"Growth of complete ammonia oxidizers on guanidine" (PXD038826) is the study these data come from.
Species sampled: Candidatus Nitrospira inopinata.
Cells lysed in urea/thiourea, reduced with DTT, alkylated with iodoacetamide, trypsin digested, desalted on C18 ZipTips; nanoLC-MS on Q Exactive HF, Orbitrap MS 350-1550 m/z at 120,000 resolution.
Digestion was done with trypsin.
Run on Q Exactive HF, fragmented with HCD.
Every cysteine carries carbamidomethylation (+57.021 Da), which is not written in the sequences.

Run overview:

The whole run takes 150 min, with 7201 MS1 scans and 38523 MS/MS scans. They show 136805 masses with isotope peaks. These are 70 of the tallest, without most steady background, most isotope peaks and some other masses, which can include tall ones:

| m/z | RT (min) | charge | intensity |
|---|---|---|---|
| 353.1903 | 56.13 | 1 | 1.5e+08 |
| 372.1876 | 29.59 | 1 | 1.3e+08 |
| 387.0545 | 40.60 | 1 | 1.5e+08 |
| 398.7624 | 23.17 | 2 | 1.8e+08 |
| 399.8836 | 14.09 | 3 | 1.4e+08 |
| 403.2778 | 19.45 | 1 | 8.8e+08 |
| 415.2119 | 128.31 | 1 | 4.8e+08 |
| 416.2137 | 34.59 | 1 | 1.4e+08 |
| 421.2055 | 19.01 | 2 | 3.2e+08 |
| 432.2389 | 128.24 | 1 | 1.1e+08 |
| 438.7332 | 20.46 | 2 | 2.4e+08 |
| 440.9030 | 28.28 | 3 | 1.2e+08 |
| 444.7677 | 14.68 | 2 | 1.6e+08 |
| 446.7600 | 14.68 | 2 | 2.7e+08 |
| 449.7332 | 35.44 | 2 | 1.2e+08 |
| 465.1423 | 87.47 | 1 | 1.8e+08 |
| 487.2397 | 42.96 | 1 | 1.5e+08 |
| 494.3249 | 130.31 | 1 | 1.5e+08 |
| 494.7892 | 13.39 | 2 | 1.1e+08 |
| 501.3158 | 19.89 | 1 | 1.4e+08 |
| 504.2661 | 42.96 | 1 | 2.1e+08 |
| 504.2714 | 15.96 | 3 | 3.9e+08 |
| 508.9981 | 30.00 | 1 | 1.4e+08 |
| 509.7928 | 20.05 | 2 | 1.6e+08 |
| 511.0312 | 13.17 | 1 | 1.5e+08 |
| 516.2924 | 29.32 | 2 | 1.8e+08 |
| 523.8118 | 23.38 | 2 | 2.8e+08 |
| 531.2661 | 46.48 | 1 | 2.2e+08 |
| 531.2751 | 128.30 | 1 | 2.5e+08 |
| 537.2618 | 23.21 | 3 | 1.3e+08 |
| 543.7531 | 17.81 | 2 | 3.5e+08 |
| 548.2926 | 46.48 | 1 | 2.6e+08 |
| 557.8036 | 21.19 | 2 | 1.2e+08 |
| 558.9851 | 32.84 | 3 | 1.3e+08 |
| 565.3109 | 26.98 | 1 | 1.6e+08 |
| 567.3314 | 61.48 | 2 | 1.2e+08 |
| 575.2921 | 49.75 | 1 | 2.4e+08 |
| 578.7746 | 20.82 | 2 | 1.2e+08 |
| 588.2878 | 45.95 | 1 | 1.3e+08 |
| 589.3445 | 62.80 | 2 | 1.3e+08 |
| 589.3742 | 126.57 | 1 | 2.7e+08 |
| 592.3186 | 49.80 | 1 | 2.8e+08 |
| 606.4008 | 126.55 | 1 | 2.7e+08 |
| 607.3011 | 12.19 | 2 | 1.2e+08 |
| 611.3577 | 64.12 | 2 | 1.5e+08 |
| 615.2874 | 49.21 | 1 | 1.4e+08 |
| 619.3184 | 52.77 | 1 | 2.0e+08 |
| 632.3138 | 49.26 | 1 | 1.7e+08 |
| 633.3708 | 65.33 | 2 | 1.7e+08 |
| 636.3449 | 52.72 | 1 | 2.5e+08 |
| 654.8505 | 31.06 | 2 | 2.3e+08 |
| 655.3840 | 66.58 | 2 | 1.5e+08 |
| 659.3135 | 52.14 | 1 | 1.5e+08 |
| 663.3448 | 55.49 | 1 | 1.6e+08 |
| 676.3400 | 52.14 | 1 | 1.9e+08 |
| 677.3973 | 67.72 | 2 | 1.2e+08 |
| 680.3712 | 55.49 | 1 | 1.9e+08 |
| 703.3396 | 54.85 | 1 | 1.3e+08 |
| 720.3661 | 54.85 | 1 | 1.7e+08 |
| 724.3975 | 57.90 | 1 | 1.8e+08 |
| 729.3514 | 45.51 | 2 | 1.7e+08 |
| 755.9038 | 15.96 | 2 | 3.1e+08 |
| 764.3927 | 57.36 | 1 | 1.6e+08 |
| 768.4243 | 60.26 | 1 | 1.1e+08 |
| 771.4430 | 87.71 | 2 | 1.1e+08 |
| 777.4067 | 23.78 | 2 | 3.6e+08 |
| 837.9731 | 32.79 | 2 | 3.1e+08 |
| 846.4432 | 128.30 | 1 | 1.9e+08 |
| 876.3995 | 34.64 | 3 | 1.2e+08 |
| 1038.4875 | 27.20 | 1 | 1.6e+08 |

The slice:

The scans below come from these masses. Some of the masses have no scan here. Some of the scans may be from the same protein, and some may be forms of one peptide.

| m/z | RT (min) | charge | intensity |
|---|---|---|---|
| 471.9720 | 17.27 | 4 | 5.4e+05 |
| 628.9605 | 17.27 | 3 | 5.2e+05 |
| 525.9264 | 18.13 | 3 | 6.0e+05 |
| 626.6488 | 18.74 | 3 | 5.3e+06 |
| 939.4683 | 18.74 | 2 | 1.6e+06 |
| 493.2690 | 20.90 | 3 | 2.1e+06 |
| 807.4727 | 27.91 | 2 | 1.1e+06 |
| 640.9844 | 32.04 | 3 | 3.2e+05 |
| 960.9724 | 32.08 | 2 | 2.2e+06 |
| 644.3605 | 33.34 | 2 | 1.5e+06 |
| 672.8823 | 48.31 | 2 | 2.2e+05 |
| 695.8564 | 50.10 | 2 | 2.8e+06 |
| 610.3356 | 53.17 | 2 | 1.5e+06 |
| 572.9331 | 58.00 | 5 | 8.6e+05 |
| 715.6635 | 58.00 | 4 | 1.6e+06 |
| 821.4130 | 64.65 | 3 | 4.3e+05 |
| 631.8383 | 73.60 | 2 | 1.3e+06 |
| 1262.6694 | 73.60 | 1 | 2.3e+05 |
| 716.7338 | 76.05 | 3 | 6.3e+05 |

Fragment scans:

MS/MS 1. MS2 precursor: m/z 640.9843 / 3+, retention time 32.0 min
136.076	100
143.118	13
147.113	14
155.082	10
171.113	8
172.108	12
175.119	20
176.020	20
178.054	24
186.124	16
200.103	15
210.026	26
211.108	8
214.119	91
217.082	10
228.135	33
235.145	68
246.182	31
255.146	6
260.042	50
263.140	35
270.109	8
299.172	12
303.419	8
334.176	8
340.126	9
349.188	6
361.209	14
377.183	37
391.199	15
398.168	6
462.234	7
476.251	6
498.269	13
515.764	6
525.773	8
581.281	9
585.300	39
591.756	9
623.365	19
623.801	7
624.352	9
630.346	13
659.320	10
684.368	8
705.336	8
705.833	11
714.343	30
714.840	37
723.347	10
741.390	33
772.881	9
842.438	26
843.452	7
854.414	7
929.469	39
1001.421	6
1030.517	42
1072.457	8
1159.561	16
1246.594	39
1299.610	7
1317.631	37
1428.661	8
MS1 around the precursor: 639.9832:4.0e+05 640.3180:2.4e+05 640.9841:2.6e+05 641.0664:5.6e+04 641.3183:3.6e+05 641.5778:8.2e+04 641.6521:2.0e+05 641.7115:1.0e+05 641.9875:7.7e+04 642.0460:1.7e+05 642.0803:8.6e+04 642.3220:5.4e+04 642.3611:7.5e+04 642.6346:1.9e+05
Peptide: (+43.01)-AVYVQASETSTGVSHDVK [likely]
Assignments: 136.08 = immonium Y, 147.11 = y1, 172.11 = internal QA-CO, 186.12 = a2, 200.10 = internal QA, 214.12 = b2, 217.08 = internal SE, 228.14 = internal VQ, 235.15 = internal VY-CO, 246.18 = y2, 263.14 = internal VY, 299.17 = internal VQA, 334.18 = y6-NH3 2+, 340.13 = internal SHD, 349.19 = a3, 361.21 = y3, 377.18 = b3, 391.20 = internal YVQ, 462.23 = internal YVQA, 476.25 = b4, 498.27 = y4, 515.76 = y10 2+, 585.30 = y5, 623.80 = y12 2+, 659.32 = y13 2+, 684.37 = y6, 714.34 = y14-H2O 2+, 714.84 = y14-NH3 2+, 723.35 = y14 2+, 741.39 = y7, 772.88 = y15 2+, 842.44 = y8, 854.41 = y16 2+, 929.47 = y9, 1030.52 = y10, 1159.56 = y11, 1246.59 = y12, 1299.61 = y13-H2O, 1317.63 = y13, 1428.66 = y14-NH3

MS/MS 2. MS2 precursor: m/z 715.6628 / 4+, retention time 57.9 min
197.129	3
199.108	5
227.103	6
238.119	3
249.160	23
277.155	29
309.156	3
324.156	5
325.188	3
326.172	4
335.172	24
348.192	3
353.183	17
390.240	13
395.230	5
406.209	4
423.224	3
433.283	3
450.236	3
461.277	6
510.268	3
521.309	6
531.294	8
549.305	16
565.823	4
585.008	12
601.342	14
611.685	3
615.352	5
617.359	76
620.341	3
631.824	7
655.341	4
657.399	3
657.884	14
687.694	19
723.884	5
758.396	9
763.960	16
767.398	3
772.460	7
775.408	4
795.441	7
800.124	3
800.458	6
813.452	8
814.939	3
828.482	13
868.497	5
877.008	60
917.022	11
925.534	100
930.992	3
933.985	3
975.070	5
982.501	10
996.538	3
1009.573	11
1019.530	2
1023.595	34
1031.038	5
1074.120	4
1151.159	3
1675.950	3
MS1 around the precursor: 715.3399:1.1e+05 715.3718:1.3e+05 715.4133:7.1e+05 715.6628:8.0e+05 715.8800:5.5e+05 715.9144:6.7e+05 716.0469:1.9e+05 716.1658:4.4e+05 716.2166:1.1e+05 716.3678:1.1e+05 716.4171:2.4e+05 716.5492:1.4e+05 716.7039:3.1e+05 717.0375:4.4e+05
Peptide: YLLAPGPTPVPPEVLLAMARPIIHHR selected as M+1 [near certain]
Assignments: 197.13 = internal PV, 199.11 = internal PT, 227.10 = internal PE, 249.16 = a2, 277.16 = b2, 324.16 = internal PPE, 326.17 = internal PEV, 353.18 = internal PGPT, 390.24 = b3, 395.23 = internal PTPV, 423.22 = internal VPPE, 433.28 = a4, 450.24 = internal PGPTP, 461.28 = b4, 549.31 = internal PGPTPV, 565.82 = y9 2+, 585.01 = y15 3+, 601.34 = y10 2+, 615.35 = b6, 617.36 = y16 3+, 657.88 = y11 2+, 763.96 = y13 2+, 772.46 = y6, 795.44 = b8-H2O, 800.12 = y22 3+, 800.46 = y22 3+ M+1, 813.45 = b8, 828.48 = y14 2+, 868.50 = y15-NH3 2+, 877.01 = y15 2+, 917.02 = y16-NH3 2+, 925.53 = y16 2+, 975.07 = y17 2+, 1009.57 = b10, 1023.60 = y18 2+, 1074.12 = y19 2+, 1151.16 = y21 2+

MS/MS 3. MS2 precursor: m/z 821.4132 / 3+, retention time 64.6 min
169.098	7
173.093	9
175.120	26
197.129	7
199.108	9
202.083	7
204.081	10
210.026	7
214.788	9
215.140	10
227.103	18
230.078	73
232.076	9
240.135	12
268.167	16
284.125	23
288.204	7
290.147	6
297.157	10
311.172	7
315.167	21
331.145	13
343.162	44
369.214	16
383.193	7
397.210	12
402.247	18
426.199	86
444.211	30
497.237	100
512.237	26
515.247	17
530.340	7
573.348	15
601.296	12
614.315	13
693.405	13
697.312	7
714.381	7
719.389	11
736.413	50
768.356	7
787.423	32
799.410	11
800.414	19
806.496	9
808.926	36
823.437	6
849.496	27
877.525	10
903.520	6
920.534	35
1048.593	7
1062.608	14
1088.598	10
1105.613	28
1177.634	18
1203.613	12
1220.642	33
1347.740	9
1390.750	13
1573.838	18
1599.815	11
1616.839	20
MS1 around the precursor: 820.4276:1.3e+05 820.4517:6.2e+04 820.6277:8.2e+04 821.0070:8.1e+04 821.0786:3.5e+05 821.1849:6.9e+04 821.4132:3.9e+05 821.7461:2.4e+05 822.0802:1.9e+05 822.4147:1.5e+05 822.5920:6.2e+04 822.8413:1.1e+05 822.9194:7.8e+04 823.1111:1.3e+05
Peptide: SDALTAVCAPEGIDGQAIYKNLR [very likely]
Assignments: 175.12 = y1, 288.20 = y2, 402.25 = y3, 530.34 = y4, 693.41 = y5, 787.42 = y14 2+, 806.50 = y6, 877.53 = y7, 1062.61 = y9, 1177.63 = y10, 1347.74 = y12, 1573.84 = y14

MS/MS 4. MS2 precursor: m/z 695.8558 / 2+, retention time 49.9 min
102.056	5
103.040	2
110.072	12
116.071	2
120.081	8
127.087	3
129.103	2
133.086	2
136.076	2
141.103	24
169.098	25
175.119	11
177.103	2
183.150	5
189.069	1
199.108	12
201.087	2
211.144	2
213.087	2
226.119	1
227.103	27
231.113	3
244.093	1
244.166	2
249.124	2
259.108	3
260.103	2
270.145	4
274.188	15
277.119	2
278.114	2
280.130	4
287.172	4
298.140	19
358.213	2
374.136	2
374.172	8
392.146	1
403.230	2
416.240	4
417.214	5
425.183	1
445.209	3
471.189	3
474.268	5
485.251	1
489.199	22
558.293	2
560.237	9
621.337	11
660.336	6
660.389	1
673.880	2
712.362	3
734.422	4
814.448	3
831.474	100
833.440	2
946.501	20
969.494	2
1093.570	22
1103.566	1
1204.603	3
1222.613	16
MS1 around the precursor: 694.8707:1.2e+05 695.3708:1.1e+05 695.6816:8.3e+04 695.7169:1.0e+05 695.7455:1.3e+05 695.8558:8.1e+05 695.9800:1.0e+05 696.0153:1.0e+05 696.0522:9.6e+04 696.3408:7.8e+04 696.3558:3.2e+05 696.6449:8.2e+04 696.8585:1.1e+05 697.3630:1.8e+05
Peptide: APEFDPIFAEVR [near certain]
Assignments: 102.06 = immonium E, 120.08 = immonium F, 141.10 = a2, 169.10 = b2, 175.12 = y1, 183.15 = internal PI-CO, 199.11 = internal PE-CO, 201.09 = internal AE, 211.14 = internal PI, 213.09 = internal DP, 227.10 = internal PE, 249.12 = internal EF-CO, 259.11 = internal EF-H2O, 270.15 = a3, 274.19 = y2, 277.12 = internal EF, 280.13 = b3-H2O, 298.14 = b3, 358.21 = internal PIF, 374.14 = internal EFD-H2O, 374.17 = internal PEF, 392.15 = internal EFD, 403.23 = y3, 416.24 = y7 2+, 417.21 = a4, 445.21 = b4, 474.27 = y4, 489.20 = internal PEFD, 558.29 = internal PIFAE, 560.24 = b5, 621.34 = y5, 660.34 = y11 2+, 734.42 = y6, 814.45 = y7-NH3, 831.47 = y7, 946.50 = y8, 1093.57 = y9, 1204.60 = y10-H2O, 1222.61 = y10

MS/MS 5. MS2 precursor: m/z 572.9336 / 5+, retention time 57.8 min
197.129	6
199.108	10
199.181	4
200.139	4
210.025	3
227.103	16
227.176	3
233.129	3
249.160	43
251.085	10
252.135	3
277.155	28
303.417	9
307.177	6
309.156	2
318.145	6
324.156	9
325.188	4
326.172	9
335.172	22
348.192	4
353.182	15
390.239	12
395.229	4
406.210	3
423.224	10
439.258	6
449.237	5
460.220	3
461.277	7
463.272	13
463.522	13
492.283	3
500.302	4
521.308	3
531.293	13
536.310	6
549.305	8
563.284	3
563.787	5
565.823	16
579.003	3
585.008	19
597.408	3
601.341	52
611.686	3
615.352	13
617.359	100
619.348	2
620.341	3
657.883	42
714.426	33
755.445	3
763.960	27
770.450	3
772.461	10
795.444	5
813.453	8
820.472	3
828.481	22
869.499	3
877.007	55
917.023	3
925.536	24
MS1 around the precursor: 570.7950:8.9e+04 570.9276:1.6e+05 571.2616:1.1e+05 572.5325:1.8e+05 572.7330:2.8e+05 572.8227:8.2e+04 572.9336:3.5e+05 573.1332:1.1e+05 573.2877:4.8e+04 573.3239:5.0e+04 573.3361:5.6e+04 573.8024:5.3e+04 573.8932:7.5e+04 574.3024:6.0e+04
Peptide: YLLAPGPTPVPPEVLLAMARPIIHHR selected as M+2 [near certain]
Assignments: 197.13 = internal PV, 199.11 = internal PT, 199.18 = internal LL-CO, 227.10 = internal PE, 227.18 = internal LL, 249.16 = a2, 252.14 = internal PGP, 277.16 = b2, 324.16 = internal PPE, 326.17 = internal PEV, 353.18 = internal PGPT, 390.24 = b3, 395.23 = internal PTPV, 423.22 = internal VPPE, 439.26 = internal PEVL, 449.24 = y3, 461.28 = b4, 492.28 = internal PTPVP, 500.30 = y8 2+, 536.31 = internal PPEVL, 549.31 = internal PGPTPV, 565.82 = y9 2+, 585.01 = y15 3+, 601.34 = y10 2+, 615.35 = b6, 617.36 = y16 3+, 619.35 = internal PVPPEV, 657.88 = y11 2+, 714.43 = y12 2+, 763.96 = y13 2+, 772.46 = y6, 795.44 = b8-H2O, 813.45 = b8, 828.48 = y14 2+, 877.01 = y15 2+, 917.02 = y16-NH3 2+, 925.54 = y16 2+

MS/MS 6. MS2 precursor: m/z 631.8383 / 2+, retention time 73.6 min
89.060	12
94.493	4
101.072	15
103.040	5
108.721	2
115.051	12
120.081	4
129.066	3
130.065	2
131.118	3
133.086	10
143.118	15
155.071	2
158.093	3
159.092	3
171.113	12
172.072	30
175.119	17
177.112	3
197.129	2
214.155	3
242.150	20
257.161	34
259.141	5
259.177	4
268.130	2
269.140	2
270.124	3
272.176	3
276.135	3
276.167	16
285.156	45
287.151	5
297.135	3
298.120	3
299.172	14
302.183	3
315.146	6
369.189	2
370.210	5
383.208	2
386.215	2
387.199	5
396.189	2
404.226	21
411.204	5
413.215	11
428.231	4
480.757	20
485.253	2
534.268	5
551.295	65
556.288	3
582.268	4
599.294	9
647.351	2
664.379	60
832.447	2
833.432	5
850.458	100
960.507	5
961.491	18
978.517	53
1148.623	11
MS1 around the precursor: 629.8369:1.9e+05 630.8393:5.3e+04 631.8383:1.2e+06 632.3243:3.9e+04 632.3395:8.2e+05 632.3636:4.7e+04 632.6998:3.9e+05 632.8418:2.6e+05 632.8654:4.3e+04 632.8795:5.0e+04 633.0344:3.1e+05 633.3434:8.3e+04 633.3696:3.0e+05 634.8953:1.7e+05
Peptide: (+43.01)-AGLQWLFQTR [very likely]
Assignments: 101.07 = immonium Q, 115.05 = b1, 120.08 = immonium F, 143.12 = internal GL-CO, 158.09 = y1-NH3, 159.09 = immonium W, 171.11 = internal GL, 172.07 = b2, 175.12 = y1, 214.16 = internal LQ-CO, 242.15 = internal LQ, 257.16 = a3, 259.14 = y2-NH3, 276.14 = internal FQ, 276.17 = y2, 285.16 = b3, 287.15 = internal QW-CO, 299.17 = internal GLQ, 315.15 = internal QW, 386.22 = y3-H2O, 387.20 = y3-NH3, 396.19 = b4-NH3, 404.23 = y3, 413.22 = b4, 428.23 = internal LQW, 480.76 = y7-H2O 2+, 485.25 = internal GLQW, 534.27 = y4-NH3, 551.30 = y4, 582.27 = b5-NH3, 599.29 = b5, 647.35 = y5-NH3, 664.38 = y5, 832.45 = y6-H2O, 833.43 = y6-NH3, 850.46 = y6, 960.51 = y7-H2O, 961.49 = y7-NH3, 978.52 = y7, 1148.62 = y9

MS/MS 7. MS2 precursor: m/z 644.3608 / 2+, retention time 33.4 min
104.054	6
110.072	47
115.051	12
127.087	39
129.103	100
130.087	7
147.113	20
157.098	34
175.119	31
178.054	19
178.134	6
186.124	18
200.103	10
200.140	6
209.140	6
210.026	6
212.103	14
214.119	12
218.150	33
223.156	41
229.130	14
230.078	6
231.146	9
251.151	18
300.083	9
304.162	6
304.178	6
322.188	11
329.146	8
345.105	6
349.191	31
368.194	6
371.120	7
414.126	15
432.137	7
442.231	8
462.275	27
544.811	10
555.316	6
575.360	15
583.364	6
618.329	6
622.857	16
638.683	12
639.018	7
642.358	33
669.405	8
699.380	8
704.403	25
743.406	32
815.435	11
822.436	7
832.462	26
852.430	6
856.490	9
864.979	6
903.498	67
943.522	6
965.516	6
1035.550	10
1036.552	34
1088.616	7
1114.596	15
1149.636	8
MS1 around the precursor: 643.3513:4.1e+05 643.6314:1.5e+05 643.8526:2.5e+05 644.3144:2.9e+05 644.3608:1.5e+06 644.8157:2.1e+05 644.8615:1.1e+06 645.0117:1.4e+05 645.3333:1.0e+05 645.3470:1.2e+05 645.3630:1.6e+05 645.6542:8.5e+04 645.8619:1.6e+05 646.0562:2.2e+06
Peptide: GVGK(+43.01)AQEILMAK [likely]; or (+43.01)-GVGKAQEILMAK [long shot]
The peaks do not settle the modification site.
Assignments (top candidate): 104.05 = immonium M, 129.10 = a2, 130.09 = y1-NH3, 147.11 = y1, 157.10 = b2, 186.12 = a3, 200.10 = internal AQ, 200.14 = y2-H2O, 214.12 = b3, 218.15 = y2, 229.13 = internal GK(+43.01), 329.15 = internal AQE, 349.19 = y3, 368.19 = b4-NH3, 442.23 = internal AQEI, 462.28 = y4, 575.36 = y5, 704.40 = y6, 815.44 = y7-NH3, 832.46 = y7, 903.50 = y8, 1114.60 = y10-NH3

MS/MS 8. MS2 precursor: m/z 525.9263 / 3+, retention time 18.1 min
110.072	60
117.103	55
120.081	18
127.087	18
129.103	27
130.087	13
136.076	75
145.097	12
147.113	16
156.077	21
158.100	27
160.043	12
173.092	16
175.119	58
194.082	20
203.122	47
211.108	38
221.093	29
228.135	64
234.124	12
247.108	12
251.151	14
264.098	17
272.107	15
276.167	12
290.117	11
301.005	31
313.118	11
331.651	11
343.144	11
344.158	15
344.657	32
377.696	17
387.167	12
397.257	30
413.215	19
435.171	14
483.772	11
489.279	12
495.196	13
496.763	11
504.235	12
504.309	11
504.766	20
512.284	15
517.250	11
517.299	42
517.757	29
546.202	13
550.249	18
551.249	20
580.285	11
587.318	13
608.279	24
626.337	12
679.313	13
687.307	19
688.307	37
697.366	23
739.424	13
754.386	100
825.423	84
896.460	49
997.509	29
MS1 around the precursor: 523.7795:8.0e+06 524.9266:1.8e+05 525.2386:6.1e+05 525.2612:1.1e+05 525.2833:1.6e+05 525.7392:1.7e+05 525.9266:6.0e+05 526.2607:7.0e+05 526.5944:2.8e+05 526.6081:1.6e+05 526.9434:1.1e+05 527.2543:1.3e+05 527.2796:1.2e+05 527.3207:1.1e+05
Peptide: VQYGMTAAGGQDHLK [near certain]
Assignments: 110.07 = immonium H, 129.10 = y1-H2O, 130.09 = y1-NH3, 136.08 = immonium Y, 147.11 = y1, 211.11 = b2-NH3, 228.14 = b2, 272.11 = internal GMT-H2O, 290.12 = internal GMT, 377.70 = y7 2+, 397.26 = y3, 413.22 = y8 2+, 512.28 = y4, 697.37 = y6, 754.39 = y7, 825.42 = y8, 896.46 = y9, 997.51 = y10

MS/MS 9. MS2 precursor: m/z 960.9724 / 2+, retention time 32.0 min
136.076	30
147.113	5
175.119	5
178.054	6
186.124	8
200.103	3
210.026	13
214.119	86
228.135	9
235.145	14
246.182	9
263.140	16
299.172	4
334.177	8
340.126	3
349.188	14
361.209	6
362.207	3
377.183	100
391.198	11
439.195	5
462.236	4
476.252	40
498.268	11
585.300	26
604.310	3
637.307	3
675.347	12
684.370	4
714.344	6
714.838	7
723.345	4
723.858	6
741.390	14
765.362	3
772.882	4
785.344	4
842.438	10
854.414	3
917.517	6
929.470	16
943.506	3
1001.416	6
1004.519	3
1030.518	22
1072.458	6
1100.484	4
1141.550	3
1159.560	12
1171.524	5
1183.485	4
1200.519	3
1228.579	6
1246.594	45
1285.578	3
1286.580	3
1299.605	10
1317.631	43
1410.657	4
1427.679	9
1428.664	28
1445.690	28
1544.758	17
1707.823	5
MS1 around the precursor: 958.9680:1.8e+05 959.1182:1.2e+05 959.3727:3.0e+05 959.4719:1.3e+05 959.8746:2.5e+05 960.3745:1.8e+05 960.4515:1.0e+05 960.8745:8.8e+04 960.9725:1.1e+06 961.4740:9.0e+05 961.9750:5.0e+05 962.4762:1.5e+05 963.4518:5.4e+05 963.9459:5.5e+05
Peptide: (+43.01)-AVYVQASETSTGVSHDVK [very likely]
Assignments: 136.08 = immonium Y, 147.11 = y1, 186.12 = a2, 200.10 = internal QA, 214.12 = b2, 228.14 = internal VQ, 235.15 = internal VY-CO, 246.18 = y2, 263.14 = internal VY, 299.17 = internal VQA, 340.13 = internal SHD, 349.19 = a3, 361.21 = y3, 362.21 = internal VYV, 377.18 = b3, 391.20 = internal YVQ, 439.20 = internal VSHD, 462.24 = internal YVQA, 476.25 = b4, 498.27 = y4, 585.30 = y5, 604.31 = b5, 675.35 = b6, 684.37 = y6, 714.34 = y14-H2O 2+, 714.84 = y14-NH3 2+, 723.35 = y14 2+, 741.39 = y7, 772.88 = y15 2+, 842.44 = y8, 854.41 = y16 2+, 929.47 = y9, 1030.52 = y10, 1141.55 = y11-H2O, 1159.56 = y11, 1228.58 = y12-H2O, 1246.59 = y12, 1317.63 = y13, 1427.68 = y14-H2O, 1428.66 = y14-NH3, 1445.69 = y14, 1544.76 = y15, 1707.82 = y16

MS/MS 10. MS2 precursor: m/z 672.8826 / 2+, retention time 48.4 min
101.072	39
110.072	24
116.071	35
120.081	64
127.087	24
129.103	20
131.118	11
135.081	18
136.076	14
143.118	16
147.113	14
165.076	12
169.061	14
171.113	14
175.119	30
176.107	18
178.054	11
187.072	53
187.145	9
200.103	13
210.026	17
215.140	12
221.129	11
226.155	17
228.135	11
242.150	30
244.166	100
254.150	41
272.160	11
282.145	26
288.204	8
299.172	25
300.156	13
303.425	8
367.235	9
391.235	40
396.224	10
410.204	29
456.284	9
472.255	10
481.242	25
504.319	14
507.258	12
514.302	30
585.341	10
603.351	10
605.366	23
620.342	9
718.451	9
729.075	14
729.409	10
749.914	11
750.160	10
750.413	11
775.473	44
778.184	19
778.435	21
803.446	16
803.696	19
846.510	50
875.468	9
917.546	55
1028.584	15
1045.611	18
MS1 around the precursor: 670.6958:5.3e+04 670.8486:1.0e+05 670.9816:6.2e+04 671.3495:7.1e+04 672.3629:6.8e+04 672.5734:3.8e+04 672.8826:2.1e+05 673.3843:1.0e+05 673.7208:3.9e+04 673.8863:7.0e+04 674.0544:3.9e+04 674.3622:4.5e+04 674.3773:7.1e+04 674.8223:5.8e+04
Peptide: EGIQAAGLTLFPK [near certain]
Assignments: 101.07 = immonium Q, 120.08 = immonium F, 129.10 = y1-H2O, 143.12 = internal GI-CO, 147.11 = y1, 169.06 = b2-H2O, 171.11 = internal GI, 187.07 = b2, 187.15 = internal LT-CO, 200.10 = internal QA, 215.14 = internal LT, 226.16 = y2-H2O, 242.15 = internal IQ, 244.17 = y2, 272.16 = a3, 282.15 = b3-H2O, 299.17 = internal GIQ, 300.16 = b3, 391.24 = y3, 410.20 = b4-H2O, 481.24 = b5-H2O, 504.32 = y4, 514.30 = y10-H2O 2+, 605.37 = y5, 718.45 = y6, 775.47 = y7, 846.51 = y8, 917.55 = y9, 1028.58 = y10-NH3, 1045.61 = y10

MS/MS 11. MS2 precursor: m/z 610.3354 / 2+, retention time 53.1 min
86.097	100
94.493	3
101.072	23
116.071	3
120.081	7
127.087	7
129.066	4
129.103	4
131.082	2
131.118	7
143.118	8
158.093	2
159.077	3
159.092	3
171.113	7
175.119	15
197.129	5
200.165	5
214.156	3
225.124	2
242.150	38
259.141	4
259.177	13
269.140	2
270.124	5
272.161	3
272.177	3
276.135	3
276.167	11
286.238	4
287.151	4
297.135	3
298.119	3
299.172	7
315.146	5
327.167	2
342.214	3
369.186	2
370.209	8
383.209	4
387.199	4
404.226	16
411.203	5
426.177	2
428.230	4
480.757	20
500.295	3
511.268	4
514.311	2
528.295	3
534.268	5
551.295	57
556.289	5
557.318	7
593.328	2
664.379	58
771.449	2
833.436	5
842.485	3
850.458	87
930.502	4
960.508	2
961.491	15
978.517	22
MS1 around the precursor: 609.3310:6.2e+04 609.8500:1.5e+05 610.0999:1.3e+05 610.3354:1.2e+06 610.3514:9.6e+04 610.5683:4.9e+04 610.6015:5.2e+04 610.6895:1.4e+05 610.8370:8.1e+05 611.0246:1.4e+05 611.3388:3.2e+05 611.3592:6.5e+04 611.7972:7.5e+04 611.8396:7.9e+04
Compared with scan 6, this peptide measures about 43.01 Da lighter. Recurring here: that scan's y1, y2, y3, y4, y5, y6 and y7. Moved by the same mass: that scan's b2 to 129.07, b3 to 242.15, b4 to 370.21, b5 to 556.29.
Peptide: AGLQWLFQTR [near certain]
Assignments: 86.10 = immonium L/I, 101.07 = a2, 120.08 = immonium F, 129.07 = b2, 143.12 = internal GL-CO, 158.09 = y1-NH3, 159.09 = immonium W, 171.11 = internal GL, 175.12 = y1, 214.16 = a3, 242.15 = b3, 259.14 = y2-NH3, 276.14 = internal FQ, 276.17 = y2, 287.15 = internal QW-CO, 299.17 = internal GLQ, 315.15 = internal QW, 342.21 = a4, 370.21 = b4, 387.20 = y3-NH3, 404.23 = y3, 428.23 = internal LQW, 480.76 = y7-H2O 2+, 528.30 = a5, 534.27 = y4-NH3, 551.30 = y4, 556.29 = b5, 664.38 = y5, 833.44 = y6-NH3, 850.46 = y6, 960.51 = y7-H2O, 961.49 = y7-NH3, 978.52 = y7

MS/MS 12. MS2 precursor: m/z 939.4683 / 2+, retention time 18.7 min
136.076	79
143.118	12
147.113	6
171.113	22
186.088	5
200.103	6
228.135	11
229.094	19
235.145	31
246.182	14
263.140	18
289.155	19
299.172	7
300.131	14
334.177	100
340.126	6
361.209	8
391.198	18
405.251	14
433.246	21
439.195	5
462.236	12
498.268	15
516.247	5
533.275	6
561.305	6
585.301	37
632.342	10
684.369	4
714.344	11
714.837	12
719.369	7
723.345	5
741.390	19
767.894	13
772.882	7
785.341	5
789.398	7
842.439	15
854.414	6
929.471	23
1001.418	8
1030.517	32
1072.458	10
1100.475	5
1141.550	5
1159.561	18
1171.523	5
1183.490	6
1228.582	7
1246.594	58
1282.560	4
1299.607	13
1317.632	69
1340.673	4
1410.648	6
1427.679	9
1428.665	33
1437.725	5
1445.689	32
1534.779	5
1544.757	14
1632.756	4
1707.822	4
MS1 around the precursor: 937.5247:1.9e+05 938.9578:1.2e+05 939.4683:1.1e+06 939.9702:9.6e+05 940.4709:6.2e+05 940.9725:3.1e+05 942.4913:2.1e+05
Compared with scan 9, this peptide measures about 43.01 Da lighter. Recurring here: scan 9's y12, y13, y14, y14 2+, y15, y15 2+, y16 and y16 2+. Moved by the same mass: that scan's b2 to 171.11, b3 to 334.18, b4 to 433.25, b5 to 561.31, b6 to 632.34.
Peptide: AVYVQASETSTGVSHDVK [near certain]
Assignments: 136.08 = immonium Y, 143.12 = a2, 147.11 = y1, 171.11 = b2, 200.10 = internal QA, 228.14 = internal VQ, 235.15 = internal VY-CO, 246.18 = y2, 263.14 = internal VY, 299.17 = internal VQA, 334.18 = b3, 340.13 = internal SHD, 361.21 = y3, 391.20 = internal YVQ, 405.25 = a4, 433.25 = b4, 439.20 = internal VSHD, 462.24 = internal YVQA, 498.27 = y4, 561.31 = b5, 585.30 = y5, 632.34 = b6, 684.37 = y6, 714.34 = y14-H2O 2+, 714.84 = y14-NH3 2+, 719.37 = b7, 723.35 = y14 2+, 741.39 = y7, 772.88 = y15 2+, 842.44 = y8, 854.41 = y16 2+, 929.47 = y9, 1030.52 = y10, 1141.55 = y11-H2O, 1159.56 = y11, 1228.58 = y12-H2O, 1246.59 = y12, 1317.63 = y13, 1427.68 = y14-H2O, 1428.67 = y14-NH3, 1445.69 = y14, 1544.76 = y15, 1632.76 = b16, 1707.82 = y16

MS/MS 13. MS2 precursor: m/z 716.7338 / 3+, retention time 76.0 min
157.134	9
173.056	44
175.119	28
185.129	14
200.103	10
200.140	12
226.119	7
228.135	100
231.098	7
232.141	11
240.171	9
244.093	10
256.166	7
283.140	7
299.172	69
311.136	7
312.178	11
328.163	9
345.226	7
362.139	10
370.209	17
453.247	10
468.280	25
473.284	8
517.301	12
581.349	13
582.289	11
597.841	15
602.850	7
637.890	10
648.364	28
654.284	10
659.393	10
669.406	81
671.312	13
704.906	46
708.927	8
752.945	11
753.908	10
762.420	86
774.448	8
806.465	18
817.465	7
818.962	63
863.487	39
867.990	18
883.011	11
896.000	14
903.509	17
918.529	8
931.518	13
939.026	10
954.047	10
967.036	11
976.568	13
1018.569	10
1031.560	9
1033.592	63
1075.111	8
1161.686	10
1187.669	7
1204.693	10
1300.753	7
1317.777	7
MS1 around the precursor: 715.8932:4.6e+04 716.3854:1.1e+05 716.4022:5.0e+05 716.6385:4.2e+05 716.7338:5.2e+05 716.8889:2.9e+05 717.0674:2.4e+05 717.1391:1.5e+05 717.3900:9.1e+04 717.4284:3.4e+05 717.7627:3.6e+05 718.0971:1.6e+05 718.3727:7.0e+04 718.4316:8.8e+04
Peptide: AALAATEM(+15.99)VLKGLGHPVQLGR [very likely]
Assignments: 175.12 = y1, 228.14 = internal GLG, 232.14 = y2, 256.17 = b3, 299.17 = internal QLG, 345.23 = y3, 473.28 = y4, 517.30 = y10 2+, 581.35 = y11 2+, 637.89 = y12 2+, 669.41 = y6, 806.47 = y7, 863.49 = y8, 976.57 = y9, 1033.59 = y10, 1161.69 = y11

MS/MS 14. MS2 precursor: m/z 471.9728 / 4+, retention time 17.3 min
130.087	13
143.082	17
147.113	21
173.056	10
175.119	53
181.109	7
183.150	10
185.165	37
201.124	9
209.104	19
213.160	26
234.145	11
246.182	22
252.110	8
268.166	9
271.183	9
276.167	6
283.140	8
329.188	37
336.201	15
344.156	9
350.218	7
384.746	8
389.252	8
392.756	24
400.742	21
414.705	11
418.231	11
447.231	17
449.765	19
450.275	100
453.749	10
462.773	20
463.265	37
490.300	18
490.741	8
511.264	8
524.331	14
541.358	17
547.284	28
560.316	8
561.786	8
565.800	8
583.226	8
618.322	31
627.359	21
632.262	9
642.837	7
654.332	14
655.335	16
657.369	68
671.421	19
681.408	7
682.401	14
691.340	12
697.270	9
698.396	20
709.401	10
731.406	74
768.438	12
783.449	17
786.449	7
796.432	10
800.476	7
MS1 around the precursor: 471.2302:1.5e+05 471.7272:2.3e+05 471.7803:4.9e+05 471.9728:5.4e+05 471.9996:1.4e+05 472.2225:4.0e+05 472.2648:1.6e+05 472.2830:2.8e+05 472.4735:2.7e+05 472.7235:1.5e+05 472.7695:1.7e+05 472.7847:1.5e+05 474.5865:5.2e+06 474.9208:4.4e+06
Peptide: CWREMTDAHAHTLTR [near certain]
Assignments: 175.12 = y1, 276.17 = y2, 389.25 = y3, 418.23 = y7 2+, 453.75 = y8 2+, 490.30 = y4, 511.26 = y9 2+, 561.79 = y10 2+, 627.36 = y5, 632.26 = b4, 698.40 = y6

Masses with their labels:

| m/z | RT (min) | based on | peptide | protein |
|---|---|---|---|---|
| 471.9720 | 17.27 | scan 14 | CWREMTDAHAHTLTR | Uncharacterized protein (A0A0S4KTB7) |
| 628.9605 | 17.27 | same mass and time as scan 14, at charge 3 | CWREMTDAHAHTLTR | Uncharacterized protein (A0A0S4KTB7) |
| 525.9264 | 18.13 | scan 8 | VQYGMTAAGGQDHLK | Soluble hydrogenase, small subunit (A0A0S4KWQ8) |
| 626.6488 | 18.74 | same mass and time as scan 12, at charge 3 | AVYVQASETSTGVSHDVK | Soluble hydrogenase, small subunit (A0A0S4KWQ8) |
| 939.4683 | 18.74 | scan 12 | AVYVQASETSTGVSHDVK | Soluble hydrogenase, small subunit (A0A0S4KWQ8) |
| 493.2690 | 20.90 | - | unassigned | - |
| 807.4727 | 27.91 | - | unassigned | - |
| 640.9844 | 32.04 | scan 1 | (+43.01)-AVYVQASETSTGVSHDVK (uncertain) | Soluble hydrogenase, small subunit (A0A0S4KWQ8), if the peptide is right |
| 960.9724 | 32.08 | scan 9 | (+43.01)-AVYVQASETSTGVSHDVK | Soluble hydrogenase, small subunit (A0A0S4KWQ8) |
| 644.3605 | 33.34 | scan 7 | GVGK(+43.01)AQEILMAK (site uncertain) | Soluble hydrogenase, small subunit (A0A0S4KWQ8) |
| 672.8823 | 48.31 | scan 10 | EGIQAAGLTLFPK | Soluble hydrogenase, small subunit (A0A0S4KWQ8) |
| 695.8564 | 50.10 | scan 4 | APEFDPIFAEVR | Soluble hydrogenase, small subunit (A0A0S4KWQ8) |
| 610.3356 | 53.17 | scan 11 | AGLQWLFQTR | Soluble hydrogenase, small subunit (A0A0S4KWQ8) |
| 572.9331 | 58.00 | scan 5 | YLLAPGPTPVPPEVLLAMARPIIHHR selected as M+2 | Soluble hydrogenase, small subunit (A0A0S4KWQ8) |
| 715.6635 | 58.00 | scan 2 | YLLAPGPTPVPPEVLLAMARPIIHHR selected as M+1 | Soluble hydrogenase, small subunit (A0A0S4KWQ8) |
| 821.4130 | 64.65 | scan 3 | SDALTAVCAPEGIDGQAIYKNLR | Soluble hydrogenase, small subunit (A0A0S4KWQ8) |
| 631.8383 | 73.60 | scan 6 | (+43.01)-AGLQWLFQTR | Soluble hydrogenase, small subunit (A0A0S4KWQ8) |
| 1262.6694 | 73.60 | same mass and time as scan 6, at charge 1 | (+43.01)-AGLQWLFQTR | Soluble hydrogenase, small subunit (A0A0S4KWQ8) |
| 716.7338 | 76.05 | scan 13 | AALAATEM(+15.99)VLKGLGHPVQLGR | Soluble hydrogenase, small subunit (A0A0S4KWQ8) |

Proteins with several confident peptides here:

- Scans 2, 3, 4, 5, 6, 7, 8, 9, 10, 11, 12 and 13: 9 peptides of Soluble hydrogenase, small subunit (NITINOP_2642, A0A0S4KWQ8, Candidatus Nitrospira). These scans cover residues 5-52, 131-148, 276-288, 292-329 and 348-380 of its 380 residues. Scan 1 may belong here too.